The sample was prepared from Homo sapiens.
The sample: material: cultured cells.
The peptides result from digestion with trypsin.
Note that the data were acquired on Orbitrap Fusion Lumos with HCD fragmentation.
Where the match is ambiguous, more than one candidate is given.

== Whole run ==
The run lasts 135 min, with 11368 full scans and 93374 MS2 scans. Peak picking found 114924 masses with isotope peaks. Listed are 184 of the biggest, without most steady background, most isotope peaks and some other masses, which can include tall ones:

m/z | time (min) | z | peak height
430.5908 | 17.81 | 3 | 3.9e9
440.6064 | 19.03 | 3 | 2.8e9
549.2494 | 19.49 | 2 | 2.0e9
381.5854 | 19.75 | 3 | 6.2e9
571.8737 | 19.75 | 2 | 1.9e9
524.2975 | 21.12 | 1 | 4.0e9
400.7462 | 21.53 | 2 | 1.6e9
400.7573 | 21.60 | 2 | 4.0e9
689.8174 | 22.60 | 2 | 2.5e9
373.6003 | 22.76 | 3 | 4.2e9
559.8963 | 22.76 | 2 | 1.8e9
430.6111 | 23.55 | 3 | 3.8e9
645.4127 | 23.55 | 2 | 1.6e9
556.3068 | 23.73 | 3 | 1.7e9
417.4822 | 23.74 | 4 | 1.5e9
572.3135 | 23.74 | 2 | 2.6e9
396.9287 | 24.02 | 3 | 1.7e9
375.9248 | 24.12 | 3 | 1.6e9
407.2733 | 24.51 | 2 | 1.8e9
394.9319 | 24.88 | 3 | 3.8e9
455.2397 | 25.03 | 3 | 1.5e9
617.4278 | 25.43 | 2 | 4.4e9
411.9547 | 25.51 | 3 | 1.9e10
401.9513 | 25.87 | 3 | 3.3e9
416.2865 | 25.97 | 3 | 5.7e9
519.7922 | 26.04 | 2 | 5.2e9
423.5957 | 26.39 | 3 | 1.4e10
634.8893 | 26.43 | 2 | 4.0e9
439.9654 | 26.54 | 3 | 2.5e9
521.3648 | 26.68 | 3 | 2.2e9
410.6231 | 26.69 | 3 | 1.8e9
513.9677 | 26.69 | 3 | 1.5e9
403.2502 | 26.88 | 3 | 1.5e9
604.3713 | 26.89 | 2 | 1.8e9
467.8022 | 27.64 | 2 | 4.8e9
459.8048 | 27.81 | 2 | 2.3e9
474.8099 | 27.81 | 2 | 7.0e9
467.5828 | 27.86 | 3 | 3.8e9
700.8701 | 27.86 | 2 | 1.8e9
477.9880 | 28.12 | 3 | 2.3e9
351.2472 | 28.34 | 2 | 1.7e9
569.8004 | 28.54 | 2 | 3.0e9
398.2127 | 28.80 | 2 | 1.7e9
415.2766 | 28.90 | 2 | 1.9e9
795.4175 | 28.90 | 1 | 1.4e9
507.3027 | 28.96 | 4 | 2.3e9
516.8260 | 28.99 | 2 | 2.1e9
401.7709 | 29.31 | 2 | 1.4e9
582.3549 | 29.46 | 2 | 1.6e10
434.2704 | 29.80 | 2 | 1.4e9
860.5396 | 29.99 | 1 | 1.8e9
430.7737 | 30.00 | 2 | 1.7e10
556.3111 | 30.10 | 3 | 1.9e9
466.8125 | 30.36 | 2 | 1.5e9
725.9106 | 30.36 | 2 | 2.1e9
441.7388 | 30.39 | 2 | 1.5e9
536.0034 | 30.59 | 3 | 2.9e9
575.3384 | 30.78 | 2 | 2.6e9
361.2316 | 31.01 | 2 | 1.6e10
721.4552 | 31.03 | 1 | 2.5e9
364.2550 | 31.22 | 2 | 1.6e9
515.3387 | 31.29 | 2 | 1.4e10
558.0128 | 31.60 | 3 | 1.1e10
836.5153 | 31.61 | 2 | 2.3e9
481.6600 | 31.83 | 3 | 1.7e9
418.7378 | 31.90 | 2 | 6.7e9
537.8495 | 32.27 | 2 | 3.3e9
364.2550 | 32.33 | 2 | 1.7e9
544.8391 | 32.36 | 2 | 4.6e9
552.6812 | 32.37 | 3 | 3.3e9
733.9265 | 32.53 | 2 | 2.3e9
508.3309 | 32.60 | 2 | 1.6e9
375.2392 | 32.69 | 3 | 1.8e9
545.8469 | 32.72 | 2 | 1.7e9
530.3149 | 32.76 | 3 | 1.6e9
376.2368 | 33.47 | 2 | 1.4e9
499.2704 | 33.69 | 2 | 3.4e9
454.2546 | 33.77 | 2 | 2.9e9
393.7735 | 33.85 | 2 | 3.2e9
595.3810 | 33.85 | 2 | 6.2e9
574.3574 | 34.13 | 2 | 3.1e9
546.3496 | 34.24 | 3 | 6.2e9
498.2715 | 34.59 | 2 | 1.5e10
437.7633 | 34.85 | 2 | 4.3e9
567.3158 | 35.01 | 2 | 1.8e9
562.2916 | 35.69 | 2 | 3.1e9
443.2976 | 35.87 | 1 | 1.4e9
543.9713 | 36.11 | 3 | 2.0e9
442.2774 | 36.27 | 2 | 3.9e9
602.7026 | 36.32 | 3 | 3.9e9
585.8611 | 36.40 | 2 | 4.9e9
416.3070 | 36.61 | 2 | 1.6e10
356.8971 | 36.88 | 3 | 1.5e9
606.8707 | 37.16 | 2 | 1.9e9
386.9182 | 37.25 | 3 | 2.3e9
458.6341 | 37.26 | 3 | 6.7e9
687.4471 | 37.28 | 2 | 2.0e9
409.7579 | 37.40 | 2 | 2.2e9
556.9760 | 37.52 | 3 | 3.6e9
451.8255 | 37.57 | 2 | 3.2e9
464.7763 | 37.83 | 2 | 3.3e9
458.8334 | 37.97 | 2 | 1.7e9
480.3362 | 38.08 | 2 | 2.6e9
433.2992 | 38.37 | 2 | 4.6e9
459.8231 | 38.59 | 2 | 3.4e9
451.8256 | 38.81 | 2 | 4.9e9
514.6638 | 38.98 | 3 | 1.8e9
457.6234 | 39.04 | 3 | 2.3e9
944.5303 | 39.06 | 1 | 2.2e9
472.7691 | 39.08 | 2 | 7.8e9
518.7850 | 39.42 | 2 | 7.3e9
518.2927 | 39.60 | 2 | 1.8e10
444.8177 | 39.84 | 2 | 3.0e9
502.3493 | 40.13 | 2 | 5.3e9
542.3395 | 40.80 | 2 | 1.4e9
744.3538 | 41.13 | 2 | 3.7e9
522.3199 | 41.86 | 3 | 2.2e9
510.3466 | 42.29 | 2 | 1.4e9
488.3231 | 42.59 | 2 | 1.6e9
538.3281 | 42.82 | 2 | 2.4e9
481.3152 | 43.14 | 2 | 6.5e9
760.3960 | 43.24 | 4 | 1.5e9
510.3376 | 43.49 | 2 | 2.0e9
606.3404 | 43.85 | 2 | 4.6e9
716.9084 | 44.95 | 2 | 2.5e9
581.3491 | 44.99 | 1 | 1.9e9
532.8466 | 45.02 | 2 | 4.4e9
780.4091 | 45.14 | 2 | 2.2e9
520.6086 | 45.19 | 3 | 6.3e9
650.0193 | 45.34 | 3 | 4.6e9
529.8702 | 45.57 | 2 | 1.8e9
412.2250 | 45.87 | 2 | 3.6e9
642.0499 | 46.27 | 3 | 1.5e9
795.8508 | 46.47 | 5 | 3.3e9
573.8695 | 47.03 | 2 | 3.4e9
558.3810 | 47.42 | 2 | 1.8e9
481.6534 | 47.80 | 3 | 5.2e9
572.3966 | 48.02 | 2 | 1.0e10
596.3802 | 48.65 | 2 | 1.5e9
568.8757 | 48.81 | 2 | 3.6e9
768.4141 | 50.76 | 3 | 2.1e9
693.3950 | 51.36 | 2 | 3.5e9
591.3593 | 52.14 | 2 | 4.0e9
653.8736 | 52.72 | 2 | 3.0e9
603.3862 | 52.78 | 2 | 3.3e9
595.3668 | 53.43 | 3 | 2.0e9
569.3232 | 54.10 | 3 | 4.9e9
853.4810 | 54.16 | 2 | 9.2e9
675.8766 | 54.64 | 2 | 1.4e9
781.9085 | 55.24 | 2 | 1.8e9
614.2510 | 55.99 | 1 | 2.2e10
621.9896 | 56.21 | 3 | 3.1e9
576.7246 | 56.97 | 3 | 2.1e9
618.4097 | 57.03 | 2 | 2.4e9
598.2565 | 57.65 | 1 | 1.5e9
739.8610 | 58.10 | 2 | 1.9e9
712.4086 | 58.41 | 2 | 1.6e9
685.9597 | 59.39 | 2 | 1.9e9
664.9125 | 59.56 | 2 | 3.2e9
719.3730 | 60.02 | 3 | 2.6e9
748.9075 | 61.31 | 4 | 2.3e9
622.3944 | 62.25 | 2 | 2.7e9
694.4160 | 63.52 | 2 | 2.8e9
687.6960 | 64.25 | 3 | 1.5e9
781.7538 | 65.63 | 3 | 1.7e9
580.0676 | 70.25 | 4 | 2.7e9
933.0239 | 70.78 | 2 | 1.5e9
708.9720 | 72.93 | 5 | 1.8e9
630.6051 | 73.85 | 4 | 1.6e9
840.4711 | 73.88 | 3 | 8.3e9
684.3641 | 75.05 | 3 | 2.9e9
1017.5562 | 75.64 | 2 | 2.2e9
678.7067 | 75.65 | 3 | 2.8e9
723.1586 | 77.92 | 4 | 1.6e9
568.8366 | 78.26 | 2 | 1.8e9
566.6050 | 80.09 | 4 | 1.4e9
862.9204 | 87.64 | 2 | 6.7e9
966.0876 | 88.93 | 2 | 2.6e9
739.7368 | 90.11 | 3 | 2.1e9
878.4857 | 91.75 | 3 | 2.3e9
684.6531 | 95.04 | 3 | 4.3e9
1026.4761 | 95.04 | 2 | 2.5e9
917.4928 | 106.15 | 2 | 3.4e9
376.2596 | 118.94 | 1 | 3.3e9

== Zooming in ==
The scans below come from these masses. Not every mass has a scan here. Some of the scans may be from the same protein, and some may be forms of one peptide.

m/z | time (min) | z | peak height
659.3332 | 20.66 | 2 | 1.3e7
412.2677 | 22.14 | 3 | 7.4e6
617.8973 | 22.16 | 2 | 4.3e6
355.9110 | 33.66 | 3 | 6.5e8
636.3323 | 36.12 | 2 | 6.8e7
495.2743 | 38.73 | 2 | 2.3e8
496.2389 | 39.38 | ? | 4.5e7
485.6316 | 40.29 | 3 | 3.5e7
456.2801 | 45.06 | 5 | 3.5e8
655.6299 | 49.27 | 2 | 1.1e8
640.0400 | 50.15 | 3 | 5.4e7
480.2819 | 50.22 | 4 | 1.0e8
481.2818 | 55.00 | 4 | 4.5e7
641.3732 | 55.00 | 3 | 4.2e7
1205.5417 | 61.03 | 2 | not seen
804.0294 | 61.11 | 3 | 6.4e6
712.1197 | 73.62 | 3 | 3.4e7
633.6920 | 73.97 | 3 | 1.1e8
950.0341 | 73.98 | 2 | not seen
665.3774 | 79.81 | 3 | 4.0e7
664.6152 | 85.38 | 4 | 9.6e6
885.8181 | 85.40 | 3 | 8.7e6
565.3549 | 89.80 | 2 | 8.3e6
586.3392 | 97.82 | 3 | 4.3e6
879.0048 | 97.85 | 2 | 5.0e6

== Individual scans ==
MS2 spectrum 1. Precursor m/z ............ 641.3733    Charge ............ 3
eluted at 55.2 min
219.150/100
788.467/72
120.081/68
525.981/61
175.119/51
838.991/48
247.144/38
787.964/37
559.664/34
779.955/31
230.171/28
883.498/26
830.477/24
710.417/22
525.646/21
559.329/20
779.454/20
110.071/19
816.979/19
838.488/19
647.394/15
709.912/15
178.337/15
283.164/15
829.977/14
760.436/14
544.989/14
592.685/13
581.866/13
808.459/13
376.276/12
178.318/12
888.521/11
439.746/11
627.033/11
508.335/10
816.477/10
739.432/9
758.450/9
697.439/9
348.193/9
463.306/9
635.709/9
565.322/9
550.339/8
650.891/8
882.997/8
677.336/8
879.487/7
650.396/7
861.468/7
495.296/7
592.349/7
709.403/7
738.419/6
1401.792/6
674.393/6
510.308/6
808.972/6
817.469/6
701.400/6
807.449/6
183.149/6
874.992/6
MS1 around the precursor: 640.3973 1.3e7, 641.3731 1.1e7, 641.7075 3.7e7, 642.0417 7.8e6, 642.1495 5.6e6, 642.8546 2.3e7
Explained peaks: 120.08 Imm-F, 175.12 y1, 219.15 a2, 230.17 intact tag, 247.14 b2, 283.16 y4^2, 348.19 b3, 439.75 y7^2, 525.65 y11^3, 559.33 y12^3, 559.66 y12^3 isotope, 565.32 y4, 592.35 y13^3, 592.69 y13^3 isotope, 677.34 y5-NH3, 739.43 y10^2, 779.45 y11-NH3^2, 779.96 y11-NH3^2 isotope, 787.96 y11^2, 807.45 y6, 829.98 y12-NH3^2, 830.48 y12-NH3^2 isotope, 838.49 y12^2
Proposed peptide: FVTPLK(tmt)EALEAYRR
Confidence: 0.99
Source protein: DNA polymerase epsilon subunit 3 (POLE3, Q9NRF9)

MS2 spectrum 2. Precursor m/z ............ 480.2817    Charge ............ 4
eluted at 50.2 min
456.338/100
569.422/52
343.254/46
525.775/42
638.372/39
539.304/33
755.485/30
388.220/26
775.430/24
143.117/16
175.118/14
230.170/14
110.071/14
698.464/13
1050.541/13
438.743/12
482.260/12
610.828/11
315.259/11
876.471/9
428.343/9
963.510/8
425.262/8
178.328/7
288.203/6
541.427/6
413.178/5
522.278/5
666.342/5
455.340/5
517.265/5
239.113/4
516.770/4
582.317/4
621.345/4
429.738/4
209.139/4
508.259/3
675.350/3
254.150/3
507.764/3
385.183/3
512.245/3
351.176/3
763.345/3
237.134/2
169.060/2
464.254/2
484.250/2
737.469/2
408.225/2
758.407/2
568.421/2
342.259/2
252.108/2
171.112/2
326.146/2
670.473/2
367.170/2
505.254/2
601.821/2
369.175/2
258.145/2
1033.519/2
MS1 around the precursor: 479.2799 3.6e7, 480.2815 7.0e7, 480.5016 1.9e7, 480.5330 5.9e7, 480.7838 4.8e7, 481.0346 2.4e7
Explained peaks: 110.07 Imm-H, 143.12 internal GI-CO, 171.11 internal GI, 175.12 y1, 209.14 internal HV-CO, 230.17 intact tag, 237.13 internal HV, 239.11 internal TH, 252.11 internal NH, 258.15 internal GIS, 288.20 y2, 315.26 a1, 326.15 internal STH, 343.25 b1, 351.18 internal HVN, 388.22 y6^2, 413.18 internal SSTH, 425.26 y3, 428.34 a2, 429.74 y7-H2O^2, 438.74 y7^2, 456.34 b2, 482.26 y8^2, 516.77 y9-H2O^2, 517.27 y9-NH3^2, 522.28 y4-NH3, 525.78 y9^2, 539.30 y4, 541.43 a3, 569.42 b3, 582.32 y10^2, 601.82 y11-H2O^2, 610.83 y11^2, 621.35 y5-NH3, 638.37 y5, 666.34 y12-H2O^2, 670.47 a4, 675.35 y12^2, 698.46 b4, 737.47 b5-H2O, 755.49 b5, 758.41 y6-NH3, 775.43 y6, 876.47 y7, 963.51 y8, 1033.52 y9-NH3, 1050.54 y9
Proposed peptide: (tmt)-LLLEGISSTHVNHLR
Confidence: 0.99
Source protein: Endophilin-B2 (SH3GLB2, Q9NR46)

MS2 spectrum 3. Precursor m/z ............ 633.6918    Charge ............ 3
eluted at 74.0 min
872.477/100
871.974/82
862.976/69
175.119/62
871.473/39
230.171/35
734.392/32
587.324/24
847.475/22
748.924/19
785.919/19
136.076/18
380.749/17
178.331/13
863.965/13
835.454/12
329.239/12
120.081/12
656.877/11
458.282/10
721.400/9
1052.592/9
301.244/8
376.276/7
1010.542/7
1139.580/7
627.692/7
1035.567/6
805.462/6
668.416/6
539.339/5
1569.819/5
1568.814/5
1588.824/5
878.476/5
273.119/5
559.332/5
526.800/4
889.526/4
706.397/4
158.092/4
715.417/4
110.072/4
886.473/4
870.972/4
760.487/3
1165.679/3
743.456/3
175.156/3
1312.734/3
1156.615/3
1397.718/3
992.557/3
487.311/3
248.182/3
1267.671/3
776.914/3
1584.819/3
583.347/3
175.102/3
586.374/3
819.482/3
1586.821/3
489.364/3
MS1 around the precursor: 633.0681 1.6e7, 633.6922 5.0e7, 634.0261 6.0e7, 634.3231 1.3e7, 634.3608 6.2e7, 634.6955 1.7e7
Explained peaks: 120.08 Imm-F, 136.08 Imm-Y, 158.09 y1-NH3, 175.12 y1, 230.17 intact tag, 273.12 y2-NH3, 301.24 a1, 329.24 b1, 380.75 y4^2, 458.28 b2, 487.31 internal EK(tmt), 526.80 y6^2, 559.33 a3, 583.35 y7^2, 586.37 internal K(tmt)LD, 587.32 b3, 627.69 p-H2O^3, 656.88 y8^2, 706.40 a4, 715.42 internal EK(tmt)LD, 721.40 y9^2, 734.39 b4, 743.46 y4-NH3, 748.92 b8^2, 760.49 y4, 776.91 y10-H2O^2, 785.92 y10^2, 805.46 b9^2, 819.48 a5, 847.48 b5, 862.98 b10^2, 889.53 y5, 1010.54 b6, 1035.57 y6-NH3, 1052.59 y6, 1139.58 b7, 1165.68 y7, 1312.73 y8
Proposed peptide: (tmt)-VEEFLYEK(tmt)LDR
Confidence: 0.99
Source protein: Endophilin-B2 (SH3GLB2, Q9NR46)

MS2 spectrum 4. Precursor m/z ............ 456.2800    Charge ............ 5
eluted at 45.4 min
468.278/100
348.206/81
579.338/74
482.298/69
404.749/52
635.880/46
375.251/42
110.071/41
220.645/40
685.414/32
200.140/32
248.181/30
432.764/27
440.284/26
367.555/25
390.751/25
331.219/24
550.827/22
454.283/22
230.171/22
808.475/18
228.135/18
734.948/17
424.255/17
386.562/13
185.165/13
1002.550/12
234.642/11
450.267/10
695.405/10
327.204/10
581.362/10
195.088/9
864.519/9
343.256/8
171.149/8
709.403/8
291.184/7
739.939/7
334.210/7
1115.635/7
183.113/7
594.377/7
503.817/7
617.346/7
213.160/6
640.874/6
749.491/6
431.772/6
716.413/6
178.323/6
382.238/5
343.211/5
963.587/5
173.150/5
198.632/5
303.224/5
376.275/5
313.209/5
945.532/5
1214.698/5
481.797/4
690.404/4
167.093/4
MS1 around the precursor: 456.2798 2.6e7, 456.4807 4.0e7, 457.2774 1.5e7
Explained peaks: none
Proposed peptide: no reliable match

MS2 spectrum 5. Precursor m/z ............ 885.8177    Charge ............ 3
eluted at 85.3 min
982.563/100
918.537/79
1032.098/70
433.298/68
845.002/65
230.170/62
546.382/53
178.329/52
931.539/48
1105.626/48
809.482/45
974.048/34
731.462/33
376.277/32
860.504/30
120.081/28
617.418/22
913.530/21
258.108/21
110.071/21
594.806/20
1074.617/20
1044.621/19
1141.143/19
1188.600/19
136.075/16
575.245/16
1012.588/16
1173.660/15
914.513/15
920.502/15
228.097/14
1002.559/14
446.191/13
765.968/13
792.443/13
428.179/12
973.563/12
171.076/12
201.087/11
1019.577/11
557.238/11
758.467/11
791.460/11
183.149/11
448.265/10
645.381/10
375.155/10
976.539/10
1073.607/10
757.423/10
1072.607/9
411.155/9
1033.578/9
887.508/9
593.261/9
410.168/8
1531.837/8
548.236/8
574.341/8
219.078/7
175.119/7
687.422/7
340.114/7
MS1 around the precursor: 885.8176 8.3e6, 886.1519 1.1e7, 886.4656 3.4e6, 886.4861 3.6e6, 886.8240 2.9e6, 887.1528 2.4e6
Explained peaks: 120.08 Imm-F, 171.08 b2-H2O, 201.09 internal EA, 228.10 b3-H2O, 230.17 intact tag, 258.11 internal GEA, 375.16 b4, 376.28 y1, 428.18 b5-H2O, 433.30 y2, 446.19 b5, 546.38 y3, 574.34 internal SK(tmt)E, 575.25 b6-H2O, 593.26 b6, 617.42 y4, 645.38 internal ASK(tmt)E, 687.42 internal SK(tmt)EI, 731.46 y5, 765.97 y10^2, 809.48 y11^2, 845.00 y12^2, 860.50 y6, 913.53 y7-H2O, 914.51 y7-NH3, 918.54 y13^2, 931.54 y7, 973.56 y14-H2O^2, 974.05 y14-NH3^2, 982.56 y14^2, 1032.10 y15^2, 1044.62 y8, 1105.63 y16^2, 1141.14 y17^2, 1173.66 y9
Proposed peptide: STGEAFVQFASK(tmt)EIAENALGK(tmt)
Confidence: 0.99
Source protein: Heterogeneous nuclear ribonucleoprotein H3 (HNRNPH3, P31942)

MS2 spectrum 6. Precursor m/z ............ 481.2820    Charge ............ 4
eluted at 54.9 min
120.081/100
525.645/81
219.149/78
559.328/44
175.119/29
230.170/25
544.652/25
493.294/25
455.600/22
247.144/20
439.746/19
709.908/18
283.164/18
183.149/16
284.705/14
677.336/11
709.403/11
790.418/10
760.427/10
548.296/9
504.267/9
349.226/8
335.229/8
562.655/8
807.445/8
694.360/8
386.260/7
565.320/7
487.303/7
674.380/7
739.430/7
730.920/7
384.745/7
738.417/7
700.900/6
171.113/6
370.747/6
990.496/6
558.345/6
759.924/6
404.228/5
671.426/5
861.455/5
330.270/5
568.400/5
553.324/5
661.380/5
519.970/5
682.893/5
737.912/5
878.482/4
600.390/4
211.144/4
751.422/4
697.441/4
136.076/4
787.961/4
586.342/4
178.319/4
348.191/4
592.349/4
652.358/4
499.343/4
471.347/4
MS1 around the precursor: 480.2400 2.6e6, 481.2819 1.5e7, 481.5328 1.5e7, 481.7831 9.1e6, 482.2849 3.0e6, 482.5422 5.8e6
The same neutral mass as scan 1, at another charge and at about the same time. Shared peaks include scan 1's y4^2, y6, y7^2, y10^2, y11^2, y11^3, y12^3 and y13^3.
Explained peaks: 120.08 Imm-F, 136.08 Imm-Y, 175.12 y1, 183.15 internal PL-CO, 211.14 internal PL, 219.15 a2, 230.17 intact tag, 247.14 b2, 283.16 y4^2, 348.19 b3, 404.23 y6^2, 439.75 y7^2, 455.60 y9^3, 471.35 internal LK(tmt), 493.29 y10^3, 504.27 y8^2, 525.65 y11^3, 548.30 y4-NH3, 558.35 internal K(tmt)EA, 559.33 y12^3, 565.32 y4, 568.40 internal PLK(tmt), 592.35 y13^3, 600.39 internal LK(tmt)E, 671.43 internal LK(tmt)EA, 674.38 y9-NH3^2, 677.34 y5-NH3, 682.89 y9^2, 694.36 y5, 697.44 internal PLK(tmt)E, 730.92 y10-NH3^2, 739.43 y10^2, 787.96 y11^2, 790.42 y6-NH3, 807.45 y6, 861.46 y7-NH3, 878.48 y7, 990.50 y8-NH3
Proposed peptide: FVTPLK(tmt)EALEAYRR
Confidence: 0.99
Source protein: DNA polymerase epsilon subunit 3 (POLE3, Q9NRF9)

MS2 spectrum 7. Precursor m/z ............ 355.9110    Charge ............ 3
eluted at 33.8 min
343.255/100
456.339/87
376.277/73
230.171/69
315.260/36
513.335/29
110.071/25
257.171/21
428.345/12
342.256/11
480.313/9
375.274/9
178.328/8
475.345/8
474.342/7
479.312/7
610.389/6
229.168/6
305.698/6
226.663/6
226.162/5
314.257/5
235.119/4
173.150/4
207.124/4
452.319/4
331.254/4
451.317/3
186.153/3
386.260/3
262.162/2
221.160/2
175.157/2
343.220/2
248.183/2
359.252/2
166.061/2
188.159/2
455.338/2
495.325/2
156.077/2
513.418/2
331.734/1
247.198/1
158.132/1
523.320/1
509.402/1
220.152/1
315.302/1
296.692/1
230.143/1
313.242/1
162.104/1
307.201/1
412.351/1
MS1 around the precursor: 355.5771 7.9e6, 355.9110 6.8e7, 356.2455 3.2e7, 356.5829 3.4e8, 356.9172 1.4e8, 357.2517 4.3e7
Explained peaks: none
Proposed peptide: no reliable match

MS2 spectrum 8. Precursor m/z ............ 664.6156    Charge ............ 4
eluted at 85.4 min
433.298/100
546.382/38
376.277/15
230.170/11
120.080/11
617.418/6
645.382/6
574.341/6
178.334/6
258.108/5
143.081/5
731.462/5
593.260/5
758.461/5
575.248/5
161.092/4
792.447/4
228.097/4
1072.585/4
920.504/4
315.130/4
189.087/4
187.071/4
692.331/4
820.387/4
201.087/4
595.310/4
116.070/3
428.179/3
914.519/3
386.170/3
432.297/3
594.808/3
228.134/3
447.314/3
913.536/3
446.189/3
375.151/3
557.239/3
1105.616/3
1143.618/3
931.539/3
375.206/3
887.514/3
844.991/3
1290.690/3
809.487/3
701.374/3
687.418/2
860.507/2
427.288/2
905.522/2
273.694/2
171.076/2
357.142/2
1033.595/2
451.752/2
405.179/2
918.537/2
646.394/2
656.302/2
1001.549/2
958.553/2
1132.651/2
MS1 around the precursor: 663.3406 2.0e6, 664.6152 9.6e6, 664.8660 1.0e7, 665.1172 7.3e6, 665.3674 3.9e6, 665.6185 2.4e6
Same neutral mass as scan 5, in a different charge state and at about the same time. Shared peaks include that scan's y3, y4, y5, y6, y7, y11^2, y12^2 and y13^2.
Explained peaks: 120.08 Imm-F, 161.09 a2, 171.08 b2-H2O, 187.07 internal GE, 189.09 b2, 201.09 internal EA, 228.10 b3-H2O, 228.13 internal VQ, 230.17 intact tag, 258.11 internal GEA, 273.69 y3^2, 315.13 internal AEN, 357.14 b4-H2O, 375.15 b4, 375.21 internal FVQ, 376.28 y1, 386.17 internal AENA, 405.18 internal GEAF, 428.18 b5-H2O, 433.30 y2, 446.19 b5, 546.38 y3, 574.34 internal SK(tmt)E, 575.25 b6-H2O, 593.26 b6, 617.42 y4, 645.38 internal ASK(tmt)E, 692.33 b7, 731.46 y5, 809.49 y11^2, 820.39 b8, 844.99 y12^2, 860.51 y6, 913.54 y7-H2O, 914.52 y7-NH3, 918.54 y13^2, 931.54 y7, 1132.65 y17-NH3^2
Proposed peptide: STGEAFVQFASK(tmt)EIAENALGK(tmt)
Confidence: 0.99
Source protein: Heterogeneous nuclear ribonucleoprotein H3 (HNRNPH3, P31942)

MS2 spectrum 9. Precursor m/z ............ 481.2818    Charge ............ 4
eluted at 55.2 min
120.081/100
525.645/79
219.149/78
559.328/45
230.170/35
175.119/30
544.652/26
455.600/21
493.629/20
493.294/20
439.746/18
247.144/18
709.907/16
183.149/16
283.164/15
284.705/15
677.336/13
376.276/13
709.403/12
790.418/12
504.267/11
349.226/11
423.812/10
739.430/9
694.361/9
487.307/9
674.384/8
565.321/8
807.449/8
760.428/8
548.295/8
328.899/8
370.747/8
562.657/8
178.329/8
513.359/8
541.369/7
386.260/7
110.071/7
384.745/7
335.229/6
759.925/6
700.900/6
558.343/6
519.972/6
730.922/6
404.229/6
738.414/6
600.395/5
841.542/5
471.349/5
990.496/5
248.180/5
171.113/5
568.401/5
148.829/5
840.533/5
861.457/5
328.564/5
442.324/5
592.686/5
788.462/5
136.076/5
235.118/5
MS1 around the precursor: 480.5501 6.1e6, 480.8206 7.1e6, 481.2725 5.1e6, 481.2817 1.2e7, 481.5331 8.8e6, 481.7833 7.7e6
The same neutral mass as scan 1, at another charge and at about the same time. The peaks in common include that scan's b2, y1, y4, y4^2, y6, y7^2, y11^3 and y12^3.
Explained peaks: 120.08 Imm-F, 136.08 Imm-Y, 175.12 y1, 219.15 a2, 230.17 intact tag, 247.14 b2, 283.16 y4^2, 404.23 y6^2, 439.75 y7^2, 455.60 y9^3, 471.35 internal LK(tmt), 487.31 internal K(tmt)E, 493.29 y10^3, 493.63 y10^3 isotope, 504.27 y8^2, 525.65 y11^3, 548.30 y4-NH3, 558.34 internal K(tmt)EA, 559.33 y12^3, 565.32 y4, 568.40 internal PLK(tmt), 600.40 internal LK(tmt)E, 674.38 y9-NH3^2, 677.34 y5-NH3, 694.36 y5, 730.92 y10-NH3^2, 790.42 y6-NH3, 807.45 y6, 861.46 y7-NH3, 990.50 y8-NH3
Proposed peptide: FVTPLK(tmt)EALEAYRR
Confidence: 0.99
Source protein: DNA polymerase epsilon subunit 3 (POLE3, Q9NRF9)

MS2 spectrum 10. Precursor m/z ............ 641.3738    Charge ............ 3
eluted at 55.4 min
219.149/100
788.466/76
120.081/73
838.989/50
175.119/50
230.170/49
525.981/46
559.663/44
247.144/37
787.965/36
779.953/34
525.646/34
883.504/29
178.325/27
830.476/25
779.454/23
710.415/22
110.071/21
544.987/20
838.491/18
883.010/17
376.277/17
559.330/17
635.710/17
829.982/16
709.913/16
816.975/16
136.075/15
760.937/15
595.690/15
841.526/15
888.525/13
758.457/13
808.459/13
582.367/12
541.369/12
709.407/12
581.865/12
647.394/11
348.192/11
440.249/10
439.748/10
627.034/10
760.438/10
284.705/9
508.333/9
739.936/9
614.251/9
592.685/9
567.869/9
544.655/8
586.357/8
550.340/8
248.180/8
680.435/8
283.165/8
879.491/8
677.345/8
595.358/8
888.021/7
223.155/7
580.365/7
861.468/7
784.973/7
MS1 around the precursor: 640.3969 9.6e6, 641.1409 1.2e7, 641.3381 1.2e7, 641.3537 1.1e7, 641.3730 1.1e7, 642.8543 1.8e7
The same neutral mass as scan 6, at another charge and at about the same time. Shared peaks include scan 6's b2, b3, y1, y4^2, y7^2, y11^2, y11^3 and y12^3.
Explained peaks: 120.08 Imm-F, 136.08 Imm-Y, 175.12 y1, 219.15 a2, 230.17 intact tag, 247.14 b2, 283.17 y4^2, 348.19 b3, 439.75 y7^2, 440.25 y7^2 isotope, 525.65 y11^3, 525.98 y11^3 isotope, 559.33 y12^3, 677.35 y5-NH3, 779.45 y11-NH3^2, 779.95 y11-NH3^2 isotope, 787.97 y11^2, 829.98 y12-NH3^2, 838.49 y12^2, 861.47 y7-NH3, 888.02 y13^2, 888.53 y13^2 isotope
Proposed peptide: FVTPLK(tmt)EALEAYRR
Confidence: 0.75
Also possible: another sequence or form (prob. 0.25)
Source protein: DNA polymerase epsilon subunit 3 (POLE3, Q9NRF9), if the peptide is right

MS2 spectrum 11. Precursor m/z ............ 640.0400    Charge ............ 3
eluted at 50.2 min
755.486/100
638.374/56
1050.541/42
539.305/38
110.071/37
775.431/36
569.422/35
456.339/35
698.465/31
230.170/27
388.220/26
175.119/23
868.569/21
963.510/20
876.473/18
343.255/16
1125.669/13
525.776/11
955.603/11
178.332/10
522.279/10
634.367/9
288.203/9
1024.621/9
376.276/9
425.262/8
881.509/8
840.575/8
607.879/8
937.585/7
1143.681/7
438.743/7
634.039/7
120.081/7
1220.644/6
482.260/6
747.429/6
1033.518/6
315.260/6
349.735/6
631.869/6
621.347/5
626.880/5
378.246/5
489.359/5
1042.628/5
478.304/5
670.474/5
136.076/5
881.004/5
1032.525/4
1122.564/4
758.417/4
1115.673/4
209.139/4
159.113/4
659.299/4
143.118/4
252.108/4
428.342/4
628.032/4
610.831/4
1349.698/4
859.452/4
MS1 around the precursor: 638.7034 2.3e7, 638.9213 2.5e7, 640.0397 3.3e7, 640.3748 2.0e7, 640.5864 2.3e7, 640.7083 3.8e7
Same neutral mass as scan 2, at another charge and at about the same time. The peaks in common include that scan's y6^2, y7, y7^2, y8, y8^2, y9, y9^2 and y11^2.
Explained peaks: 110.07 Imm-H, 175.12 y1, 230.17 intact tag, 252.11 internal NH, 288.20 y2, 315.26 a1, 343.26 b1, 388.22 y6^2, 425.26 y3, 428.34 a2, 438.74 y7^2, 456.34 b2, 482.26 y8^2, 522.28 y4-NH3, 525.78 y9^2, 539.31 y4, 569.42 b3, 610.83 y11^2, 621.35 y5-NH3, 631.87 b10-H2O^2, 634.04 p-H2O^3, 634.37 p-NH3^3, 638.37 y5, 670.47 a4, 698.47 b4, 747.43 b12^2, 755.49 b5, 775.43 y6, 840.58 a6, 859.45 y7-NH3, 868.57 b6, 876.47 y7, 937.59 b7-H2O, 955.60 b7, 963.51 y8, 1024.62 b8-H2O, 1032.53 y9-H2O, 1033.52 y9-NH3, 1042.63 b8, 1050.54 y9, 1125.67 b9-H2O, 1143.68 b9, 1220.64 y11, 1349.70 y12
Proposed peptide: (tmt)-LLLEGISSTHVNHLR
Confidence: 0.99
Source protein: Endophilin-B2 (SH3GLB2, Q9NR46)

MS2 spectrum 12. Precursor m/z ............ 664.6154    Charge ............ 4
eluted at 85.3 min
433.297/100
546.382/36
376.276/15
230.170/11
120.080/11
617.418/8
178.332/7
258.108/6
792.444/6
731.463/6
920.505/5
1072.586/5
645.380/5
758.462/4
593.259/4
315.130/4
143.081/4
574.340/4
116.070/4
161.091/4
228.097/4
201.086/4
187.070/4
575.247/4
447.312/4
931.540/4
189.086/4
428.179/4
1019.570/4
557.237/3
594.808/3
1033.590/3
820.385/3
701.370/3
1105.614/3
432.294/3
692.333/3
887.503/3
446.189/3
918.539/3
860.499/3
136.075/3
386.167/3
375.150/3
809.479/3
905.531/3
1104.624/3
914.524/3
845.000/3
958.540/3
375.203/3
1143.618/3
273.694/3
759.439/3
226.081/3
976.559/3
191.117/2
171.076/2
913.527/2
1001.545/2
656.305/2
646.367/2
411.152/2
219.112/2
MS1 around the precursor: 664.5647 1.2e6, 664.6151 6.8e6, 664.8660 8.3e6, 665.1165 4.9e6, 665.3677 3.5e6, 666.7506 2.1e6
Same precursor as scan 8 and at about the same time. Recurring here: scan 8's y3^2, y4, y5, y6, y7, y11^2, y12^2 and y13^2.
Explained peaks: 120.08 Imm-F, 161.09 a2, 171.08 b2-H2O, 187.07 internal GE, 189.09 b2, 191.12 internal AF-CO, 201.09 internal EA, 219.11 internal AF, 228.10 b3-H2O, 230.17 intact tag, 258.11 internal GEA, 273.69 y3^2, 315.13 internal AEN, 375.15 b4, 375.20 internal FVQ, 376.28 y1, 386.17 internal AENA, 428.18 b5-H2O, 433.30 y2, 446.19 b5, 546.38 y3, 574.34 internal SK(tmt)E, 575.25 b6-H2O, 593.26 b6, 617.42 y4, 645.38 internal ASK(tmt)E, 692.33 b7, 731.46 y5, 809.48 y11^2, 820.39 b8, 845.00 y12^2, 860.50 y6, 913.53 y7-H2O, 914.52 y7-NH3, 918.54 y13^2, 931.54 y7
Proposed peptide: STGEAFVQFASK(tmt)EIAENALGK(tmt)
Confidence: 0.99
Source protein: Heterogeneous nuclear ribonucleoprotein H3 (HNRNPH3, P31942)

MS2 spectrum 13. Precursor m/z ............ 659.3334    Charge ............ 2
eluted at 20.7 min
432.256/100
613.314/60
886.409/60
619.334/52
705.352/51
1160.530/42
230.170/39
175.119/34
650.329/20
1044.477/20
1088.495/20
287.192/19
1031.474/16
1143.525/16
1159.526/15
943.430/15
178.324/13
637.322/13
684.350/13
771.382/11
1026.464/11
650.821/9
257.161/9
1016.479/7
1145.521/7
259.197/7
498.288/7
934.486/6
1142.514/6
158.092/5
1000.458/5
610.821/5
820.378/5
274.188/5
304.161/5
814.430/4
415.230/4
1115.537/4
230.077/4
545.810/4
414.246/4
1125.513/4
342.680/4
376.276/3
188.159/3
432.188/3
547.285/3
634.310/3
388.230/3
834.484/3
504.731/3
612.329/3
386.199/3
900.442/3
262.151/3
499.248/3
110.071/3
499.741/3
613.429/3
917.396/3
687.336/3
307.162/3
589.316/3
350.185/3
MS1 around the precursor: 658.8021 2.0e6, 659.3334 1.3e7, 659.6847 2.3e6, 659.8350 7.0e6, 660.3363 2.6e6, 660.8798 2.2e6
Explained peaks: 158.09 y1-NH3, 175.12 y1, 230.08 internal ND, 230.17 intact tag, 257.16 y2-NH3, 259.20 a1, 274.19 y2, 287.19 b1, 414.25 y4-H2O, 415.23 y4-NH3, 432.26 y4, 498.29 b3, 547.29 y5, 613.31 b4, 634.31 y6, 650.33 p-H2O^2, 650.82 p-NH3^2, 684.35 b5, 687.34 y7-H2O, 705.35 y7, 771.38 b6, 820.38 y8, 886.41 b7, 917.40 y9-NH3, 943.43 b8, 1016.48 a9, 1026.46 b9-H2O, 1031.47 y10, 1044.48 b9
Proposed peptide: (tmt)-GPNDASDGTVR
Confidence: 0.99
Source protein: Heterogeneous nuclear ribonucleoprotein H3 (HNRNPH3, P31942)

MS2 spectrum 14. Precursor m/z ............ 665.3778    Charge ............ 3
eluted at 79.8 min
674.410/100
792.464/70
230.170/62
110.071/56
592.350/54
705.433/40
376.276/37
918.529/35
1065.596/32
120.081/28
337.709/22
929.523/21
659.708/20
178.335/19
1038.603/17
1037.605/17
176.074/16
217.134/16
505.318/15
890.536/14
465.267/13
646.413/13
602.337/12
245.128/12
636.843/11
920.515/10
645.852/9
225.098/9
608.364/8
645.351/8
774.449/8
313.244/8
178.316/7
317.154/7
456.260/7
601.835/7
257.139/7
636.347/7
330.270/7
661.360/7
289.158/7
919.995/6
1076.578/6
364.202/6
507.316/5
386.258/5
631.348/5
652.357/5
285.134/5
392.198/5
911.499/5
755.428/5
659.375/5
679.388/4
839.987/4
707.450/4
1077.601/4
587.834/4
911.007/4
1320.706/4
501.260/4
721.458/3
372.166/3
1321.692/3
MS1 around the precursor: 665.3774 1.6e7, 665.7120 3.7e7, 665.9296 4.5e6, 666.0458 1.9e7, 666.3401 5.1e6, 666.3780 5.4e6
Explained peaks: none
Proposed peptide: no reliable match

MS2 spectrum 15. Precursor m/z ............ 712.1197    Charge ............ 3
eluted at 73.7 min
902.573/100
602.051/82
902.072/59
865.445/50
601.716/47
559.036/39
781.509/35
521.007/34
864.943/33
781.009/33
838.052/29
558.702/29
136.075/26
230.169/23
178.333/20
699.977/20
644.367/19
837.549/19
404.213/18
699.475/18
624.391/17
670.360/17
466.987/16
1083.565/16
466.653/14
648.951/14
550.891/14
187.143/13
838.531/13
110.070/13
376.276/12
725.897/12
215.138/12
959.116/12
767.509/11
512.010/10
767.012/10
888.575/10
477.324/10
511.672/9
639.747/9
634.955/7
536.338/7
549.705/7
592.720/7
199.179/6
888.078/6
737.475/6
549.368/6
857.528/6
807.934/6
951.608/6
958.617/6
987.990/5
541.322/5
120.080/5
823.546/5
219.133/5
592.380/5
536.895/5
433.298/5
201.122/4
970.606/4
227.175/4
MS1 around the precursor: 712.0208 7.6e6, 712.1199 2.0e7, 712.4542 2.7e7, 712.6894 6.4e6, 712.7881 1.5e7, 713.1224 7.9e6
Explained peaks: 136.08 Imm-Y, 201.12 y2-H2O, 219.13 y2, 230.17 intact tag, 550.89 b4^2, 648.95 b6^2, 699.48 b7^2, 699.98 b7^2 isotope, 781.01 b8^2, 781.51 b8^2 isotope, 837.55 b9^2, 838.05 b9^2 isotope, 902.07 b10^2, 902.57 b10^2 isotope, 958.62 b11^2, 959.12 b11^2 isotope
Proposed peptide: (tmt)-K(tmt)GK(tmt)VPVTYLELLS
Confidence: 0.99
Source protein: Endophilin-B2 (SH3GLB2, Q9NR46)

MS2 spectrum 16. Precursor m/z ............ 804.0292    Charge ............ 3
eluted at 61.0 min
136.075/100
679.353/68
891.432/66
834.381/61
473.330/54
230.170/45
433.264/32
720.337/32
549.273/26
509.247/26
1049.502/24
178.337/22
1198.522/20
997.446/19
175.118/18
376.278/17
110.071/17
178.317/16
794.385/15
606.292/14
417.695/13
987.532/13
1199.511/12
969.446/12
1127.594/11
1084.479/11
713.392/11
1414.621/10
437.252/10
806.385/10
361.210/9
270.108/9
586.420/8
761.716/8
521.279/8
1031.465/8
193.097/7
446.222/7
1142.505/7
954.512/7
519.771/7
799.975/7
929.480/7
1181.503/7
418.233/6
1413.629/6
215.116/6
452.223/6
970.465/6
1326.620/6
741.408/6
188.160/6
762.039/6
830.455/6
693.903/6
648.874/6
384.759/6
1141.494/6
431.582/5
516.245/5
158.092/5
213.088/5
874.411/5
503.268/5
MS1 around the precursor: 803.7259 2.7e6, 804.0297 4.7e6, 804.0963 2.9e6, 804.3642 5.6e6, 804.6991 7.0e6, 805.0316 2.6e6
Explained peaks: 136.08 Imm-Y, 158.09 y1-NH3, 175.12 y1, 213.09 internal PD, 215.12 y2-NH3, 230.17 intact tag, 270.11 internal PDG, 361.21 b1, 418.23 b2, 446.22 y9^2, 452.22 y4, 509.25 y5, 516.25 y11-H2O^2, 521.28 a3, 549.27 b3, 606.29 b4, 679.35 y7, 720.34 b5, 794.39 y8, 806.39 a6, 834.38 b6, 874.41 y9-NH3, 891.43 y9, 969.45 a7, 997.45 b7, 1049.50 y11, 1084.48 b8, 1141.49 b9, 1142.51 b9 isotope, 1181.50 b10-NH3, 1198.52 b10, 1326.62 y14, 1413.63 y15, 1414.62 y15 isotope
Proposed peptide: (tmt)-MGMGNNYSGGYGTPDGLGGYGR
Confidence: 0.99
Source protein: Heterogeneous nuclear ribonucleoprotein H3 (HNRNPH3, P31942)

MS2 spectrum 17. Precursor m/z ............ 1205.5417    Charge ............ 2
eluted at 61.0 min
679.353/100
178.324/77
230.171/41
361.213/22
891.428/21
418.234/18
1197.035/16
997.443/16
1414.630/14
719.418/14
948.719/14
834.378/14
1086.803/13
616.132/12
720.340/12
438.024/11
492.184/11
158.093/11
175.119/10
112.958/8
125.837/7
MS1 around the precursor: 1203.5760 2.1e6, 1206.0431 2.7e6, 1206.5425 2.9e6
Same neutral mass as scan 16, in a different charge state and at about the same time. Shared peaks include that scan's b1, b2, b5, b6, b7, y1, y7 and y9.
Explained peaks: 158.09 y1-NH3, 175.12 y1, 230.17 intact tag, 361.21 b1, 418.23 b2, 679.35 y7, 720.34 b5, 834.38 b6, 891.43 y9, 997.44 b7, 1197.04 p-NH3^2
Proposed peptide: (tmt)-MGMGNNYSGGYGTPDGLGGYGR
Confidence: 0.90
Source protein: Heterogeneous nuclear ribonucleoprotein H3 (HNRNPH3, P31942)

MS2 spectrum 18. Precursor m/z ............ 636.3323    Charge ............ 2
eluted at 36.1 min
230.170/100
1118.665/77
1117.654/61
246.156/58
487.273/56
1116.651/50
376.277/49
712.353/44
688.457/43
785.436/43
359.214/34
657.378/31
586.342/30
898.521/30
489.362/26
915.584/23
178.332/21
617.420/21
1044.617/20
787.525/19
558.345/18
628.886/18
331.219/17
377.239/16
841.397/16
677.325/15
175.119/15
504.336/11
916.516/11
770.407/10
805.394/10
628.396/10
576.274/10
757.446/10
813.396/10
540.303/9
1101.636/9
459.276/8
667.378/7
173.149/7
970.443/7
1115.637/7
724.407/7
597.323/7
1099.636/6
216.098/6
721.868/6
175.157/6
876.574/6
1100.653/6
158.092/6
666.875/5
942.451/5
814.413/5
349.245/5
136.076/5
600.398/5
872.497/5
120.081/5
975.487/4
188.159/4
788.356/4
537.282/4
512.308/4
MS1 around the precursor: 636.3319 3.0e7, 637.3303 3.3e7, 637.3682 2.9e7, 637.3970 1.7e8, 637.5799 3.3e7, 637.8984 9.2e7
Explained peaks: none
Proposed peptide: unassigned

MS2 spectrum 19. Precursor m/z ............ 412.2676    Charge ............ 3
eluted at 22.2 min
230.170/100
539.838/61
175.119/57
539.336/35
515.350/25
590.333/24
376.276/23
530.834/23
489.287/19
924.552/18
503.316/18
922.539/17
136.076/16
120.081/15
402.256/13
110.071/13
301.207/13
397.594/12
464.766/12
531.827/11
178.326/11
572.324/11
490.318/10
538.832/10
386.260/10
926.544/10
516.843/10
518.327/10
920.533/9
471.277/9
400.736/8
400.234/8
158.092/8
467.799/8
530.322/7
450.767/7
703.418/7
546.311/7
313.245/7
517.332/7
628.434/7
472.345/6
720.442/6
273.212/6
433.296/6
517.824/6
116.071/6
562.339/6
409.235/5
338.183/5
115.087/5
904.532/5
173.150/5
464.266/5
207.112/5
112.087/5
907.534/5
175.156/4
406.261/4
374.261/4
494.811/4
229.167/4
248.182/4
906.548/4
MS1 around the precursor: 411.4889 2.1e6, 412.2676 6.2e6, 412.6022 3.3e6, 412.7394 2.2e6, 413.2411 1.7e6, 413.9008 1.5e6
Explained peaks: 112.09 Imm-R-NH3, 158.09 y1-NH3, 175.12 y1, 230.17 intact tag, 273.21 a1, 301.21 b1, 374.26 a2, 402.26 b2, 406.26 p-H2O^3, 467.80 y6^2, 471.28 b3-H2O, 489.29 b3, 515.35 y2-NH3, 562.34 a4, 572.32 b4-H2O, 590.33 b4, 628.43 y3-NH3, 703.42 b5
Proposed peptide: (tmt)-ATSTIK(tmt)R
Confidence: 0.99
Source protein: Transcription termination factor 1 (TTF1, Q15361)

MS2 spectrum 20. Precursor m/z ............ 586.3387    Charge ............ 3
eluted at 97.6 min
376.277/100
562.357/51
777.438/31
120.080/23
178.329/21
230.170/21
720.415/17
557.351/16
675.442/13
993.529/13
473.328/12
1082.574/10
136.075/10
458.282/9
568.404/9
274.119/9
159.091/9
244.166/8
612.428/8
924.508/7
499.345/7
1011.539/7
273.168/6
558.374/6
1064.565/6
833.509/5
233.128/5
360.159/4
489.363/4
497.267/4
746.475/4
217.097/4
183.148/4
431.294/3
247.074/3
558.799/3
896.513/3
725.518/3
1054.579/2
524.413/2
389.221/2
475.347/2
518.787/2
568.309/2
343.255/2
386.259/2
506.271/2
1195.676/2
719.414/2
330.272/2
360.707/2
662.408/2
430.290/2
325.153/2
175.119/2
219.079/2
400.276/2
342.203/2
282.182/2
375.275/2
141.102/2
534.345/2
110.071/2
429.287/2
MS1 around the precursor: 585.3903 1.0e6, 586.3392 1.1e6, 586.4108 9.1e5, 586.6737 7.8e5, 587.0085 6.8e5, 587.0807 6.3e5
Explained peaks: 120.08 Imm-F, 136.08 Imm-Y, 159.09 Imm-W, 230.17 intact tag, 273.17 y2-NH3^2, 343.26 b1, 376.28 y1, 430.29 a2, 458.28 b2, 557.35 b3, 562.36 y2, 675.44 y3, 720.42 b4, 746.48 y4, 777.44 b5, 833.51 y5, 896.51 a6, 924.51 b6, 993.53 b7-H2O, 1011.54 b7, 1054.58 a8, 1064.57 b8-H2O, 1082.57 b8
Proposed peptide: (tmt)-IDVYGFSALWK(tmt)
Confidence: 0.99
Source protein: Peflin (PEF1, Q9UBV8)

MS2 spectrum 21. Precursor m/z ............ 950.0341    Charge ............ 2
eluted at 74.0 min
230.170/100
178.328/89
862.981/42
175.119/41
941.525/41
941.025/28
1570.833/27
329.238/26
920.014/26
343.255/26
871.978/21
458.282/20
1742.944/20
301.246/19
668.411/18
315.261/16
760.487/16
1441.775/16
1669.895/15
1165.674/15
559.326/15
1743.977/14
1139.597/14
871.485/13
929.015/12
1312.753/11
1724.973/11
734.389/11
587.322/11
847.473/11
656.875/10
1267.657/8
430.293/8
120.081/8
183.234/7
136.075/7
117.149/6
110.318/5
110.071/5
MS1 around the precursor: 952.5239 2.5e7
The same neutral mass as scan 3, at another charge and at about the same time. Recurring here: that scan's b5, b7, b10^2, y1, y4, y7, y8 and y8^2.
Explained peaks: 120.08 Imm-F, 136.08 Imm-Y, 175.12 y1, 230.17 intact tag, 301.25 a1, 329.24 b1, 430.29 a2, 458.28 b2, 559.33 a3, 587.32 b3, 656.88 y8^2, 734.39 b4, 760.49 y4, 847.47 b5, 862.98 b10^2, 941.03 p-H2O^2, 941.53 p-NH3^2, 1139.60 b7, 1165.67 y7, 1312.75 y8, 1441.78 y9, 1570.83 y10, 1724.97 b10
Proposed peptide: (tmt)-VEEFLYEK(tmt)LDR
Confidence: 0.99
Source protein: Endophilin-B2 (SH3GLB2, Q9NR46)

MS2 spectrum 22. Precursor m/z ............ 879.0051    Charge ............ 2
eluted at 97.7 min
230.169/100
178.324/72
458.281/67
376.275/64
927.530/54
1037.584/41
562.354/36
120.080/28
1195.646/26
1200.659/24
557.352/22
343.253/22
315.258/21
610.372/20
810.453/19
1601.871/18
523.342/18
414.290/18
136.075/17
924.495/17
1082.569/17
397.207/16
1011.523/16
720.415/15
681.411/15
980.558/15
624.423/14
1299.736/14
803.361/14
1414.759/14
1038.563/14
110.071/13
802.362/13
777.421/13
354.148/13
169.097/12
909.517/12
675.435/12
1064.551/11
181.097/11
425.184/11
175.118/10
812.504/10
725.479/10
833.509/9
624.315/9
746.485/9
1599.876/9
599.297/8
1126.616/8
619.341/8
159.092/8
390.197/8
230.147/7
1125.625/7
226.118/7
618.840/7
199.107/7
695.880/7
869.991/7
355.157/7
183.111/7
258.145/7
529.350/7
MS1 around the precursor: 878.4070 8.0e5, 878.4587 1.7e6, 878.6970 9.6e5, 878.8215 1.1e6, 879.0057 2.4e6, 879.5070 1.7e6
Same neutral mass as scan 20, in a different charge state and at about the same time. The peaks in common include scan 20's b6, b7, b8, y1, y2, y3, y4 and y5.
Explained peaks: 120.08 Imm-F, 136.08 Imm-Y, 159.09 Imm-W, 230.17 intact tag, 315.26 a1, 343.25 b1, 376.28 y1, 458.28 b2, 529.35 a3, 557.35 b3, 562.35 y2, 675.44 y3, 720.42 b4, 746.49 y4, 777.42 b5, 833.51 y5, 869.99 p-H2O^2, 924.50 b6, 980.56 y6, 1011.52 b7, 1037.58 y7, 1064.55 b8-H2O, 1082.57 b8, 1195.65 b9, 1200.66 y8, 1299.74 y9, 1414.76 y10
Proposed peptide: (tmt)-IDVYGFSALWK(tmt)
Confidence: 0.99
Source protein: Peflin (PEF1, Q9UBV8)
Probable co-eluting peptide: (tmt)-LAPITSDPTEATAVGAVEASFK(tmt) (3+, m/z 878.48): 414.29 b2, 523.34 y2, 610.37 y3, 624.42 b4, 681.41 y4, 725.48 b5, 810.45 y5, 812.50 b6, 909.52 y6, 927.53 b7

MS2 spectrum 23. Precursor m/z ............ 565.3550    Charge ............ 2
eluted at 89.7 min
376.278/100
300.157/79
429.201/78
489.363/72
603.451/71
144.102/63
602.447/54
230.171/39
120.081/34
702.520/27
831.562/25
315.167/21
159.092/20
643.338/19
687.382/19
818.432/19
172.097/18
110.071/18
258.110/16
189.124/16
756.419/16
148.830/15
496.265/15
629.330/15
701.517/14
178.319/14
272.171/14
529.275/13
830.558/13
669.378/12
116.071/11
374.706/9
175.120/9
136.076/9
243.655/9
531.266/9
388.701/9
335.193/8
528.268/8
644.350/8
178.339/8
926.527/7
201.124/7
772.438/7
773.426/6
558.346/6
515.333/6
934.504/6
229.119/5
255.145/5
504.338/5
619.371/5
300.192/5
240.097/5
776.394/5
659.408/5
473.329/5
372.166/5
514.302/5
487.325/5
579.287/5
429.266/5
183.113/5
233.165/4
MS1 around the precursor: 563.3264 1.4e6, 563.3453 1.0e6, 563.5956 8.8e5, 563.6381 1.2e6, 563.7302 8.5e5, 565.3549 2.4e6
Explained peaks: 230.17 intact tag, 300.16 b3, 376.28 y1, 429.20 b4, 489.36 y2, 528.27 b5, 602.45 y3, 701.52 y4, 830.56 y5
Proposed peptide: AVEEVILK(tmt)
Confidence: 0.98
Source protein: Transcription termination factor 1 (TTF1, Q15361)

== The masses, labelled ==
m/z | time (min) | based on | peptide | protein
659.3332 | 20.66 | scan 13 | (tmt)-GPNDASDGTVR | HNRNPH3
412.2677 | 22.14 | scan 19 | (tmt)-ATSTIK(tmt)R | TTF1
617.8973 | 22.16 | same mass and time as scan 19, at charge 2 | (tmt)-ATSTIK(tmt)R | TTF1
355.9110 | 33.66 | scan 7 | unknown | -
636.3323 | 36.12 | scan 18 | unknown | -
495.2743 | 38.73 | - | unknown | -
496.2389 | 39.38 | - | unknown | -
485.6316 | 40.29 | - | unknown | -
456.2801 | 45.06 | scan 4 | unknown | -
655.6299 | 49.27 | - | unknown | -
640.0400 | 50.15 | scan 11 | (tmt)-LLLEGISSTHVNHLR | SH3GLB2
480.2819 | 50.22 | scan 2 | (tmt)-LLLEGISSTHVNHLR | SH3GLB2
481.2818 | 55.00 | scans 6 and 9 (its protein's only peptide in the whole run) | FVTPLK(tmt)EALEAYRR | POLE3 (rests on one peptide)
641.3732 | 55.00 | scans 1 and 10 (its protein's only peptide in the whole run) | FVTPLK(tmt)EALEAYRR | POLE3 (rests on one peptide)
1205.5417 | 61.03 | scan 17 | (tmt)-MGMGNNYSGGYGTPDGLGGYGR | HNRNPH3
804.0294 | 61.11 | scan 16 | (tmt)-MGMGNNYSGGYGTPDGLGGYGR | HNRNPH3
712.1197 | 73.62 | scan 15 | (tmt)-K(tmt)GK(tmt)VPVTYLELLS | SH3GLB2
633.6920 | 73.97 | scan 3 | (tmt)-VEEFLYEK(tmt)LDR | SH3GLB2
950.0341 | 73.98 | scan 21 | (tmt)-VEEFLYEK(tmt)LDR | SH3GLB2
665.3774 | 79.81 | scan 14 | unknown | -
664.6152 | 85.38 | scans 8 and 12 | STGEAFVQFASK(tmt)EIAENALGK(tmt) | HNRNPH3
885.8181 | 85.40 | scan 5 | STGEAFVQFASK(tmt)EIAENALGK(tmt) | HNRNPH3
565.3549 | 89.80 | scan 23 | AVEEVILK(tmt) | TTF1
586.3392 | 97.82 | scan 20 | (tmt)-IDVYGFSALWK(tmt) | PEF1
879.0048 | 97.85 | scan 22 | (tmt)-IDVYGFSALWK(tmt) | PEF1

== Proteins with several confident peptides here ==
- Scans 2, 3, 11, 15 and 21: 3 peptides of Endophilin-B2 (SH3GLB2, Q9NR46). These scans cover residues 72-82, 237-251 and 383-395 of its 395 residues.
- Scans 5, 8, 12, 13, 16 and 17: 3 peptides of Heterogeneous nuclear ribonucleoprotein H3 (HNRNPH3, P31942). These scans cover residues 9-19, 56-76 and 302-323 of its 346 residues.
- Scans 19 and 23: 2 peptides of Transcription termination factor 1 (TTF1, Q15361). These scans cover residues 509-515 and 680-687 of its 905 residues.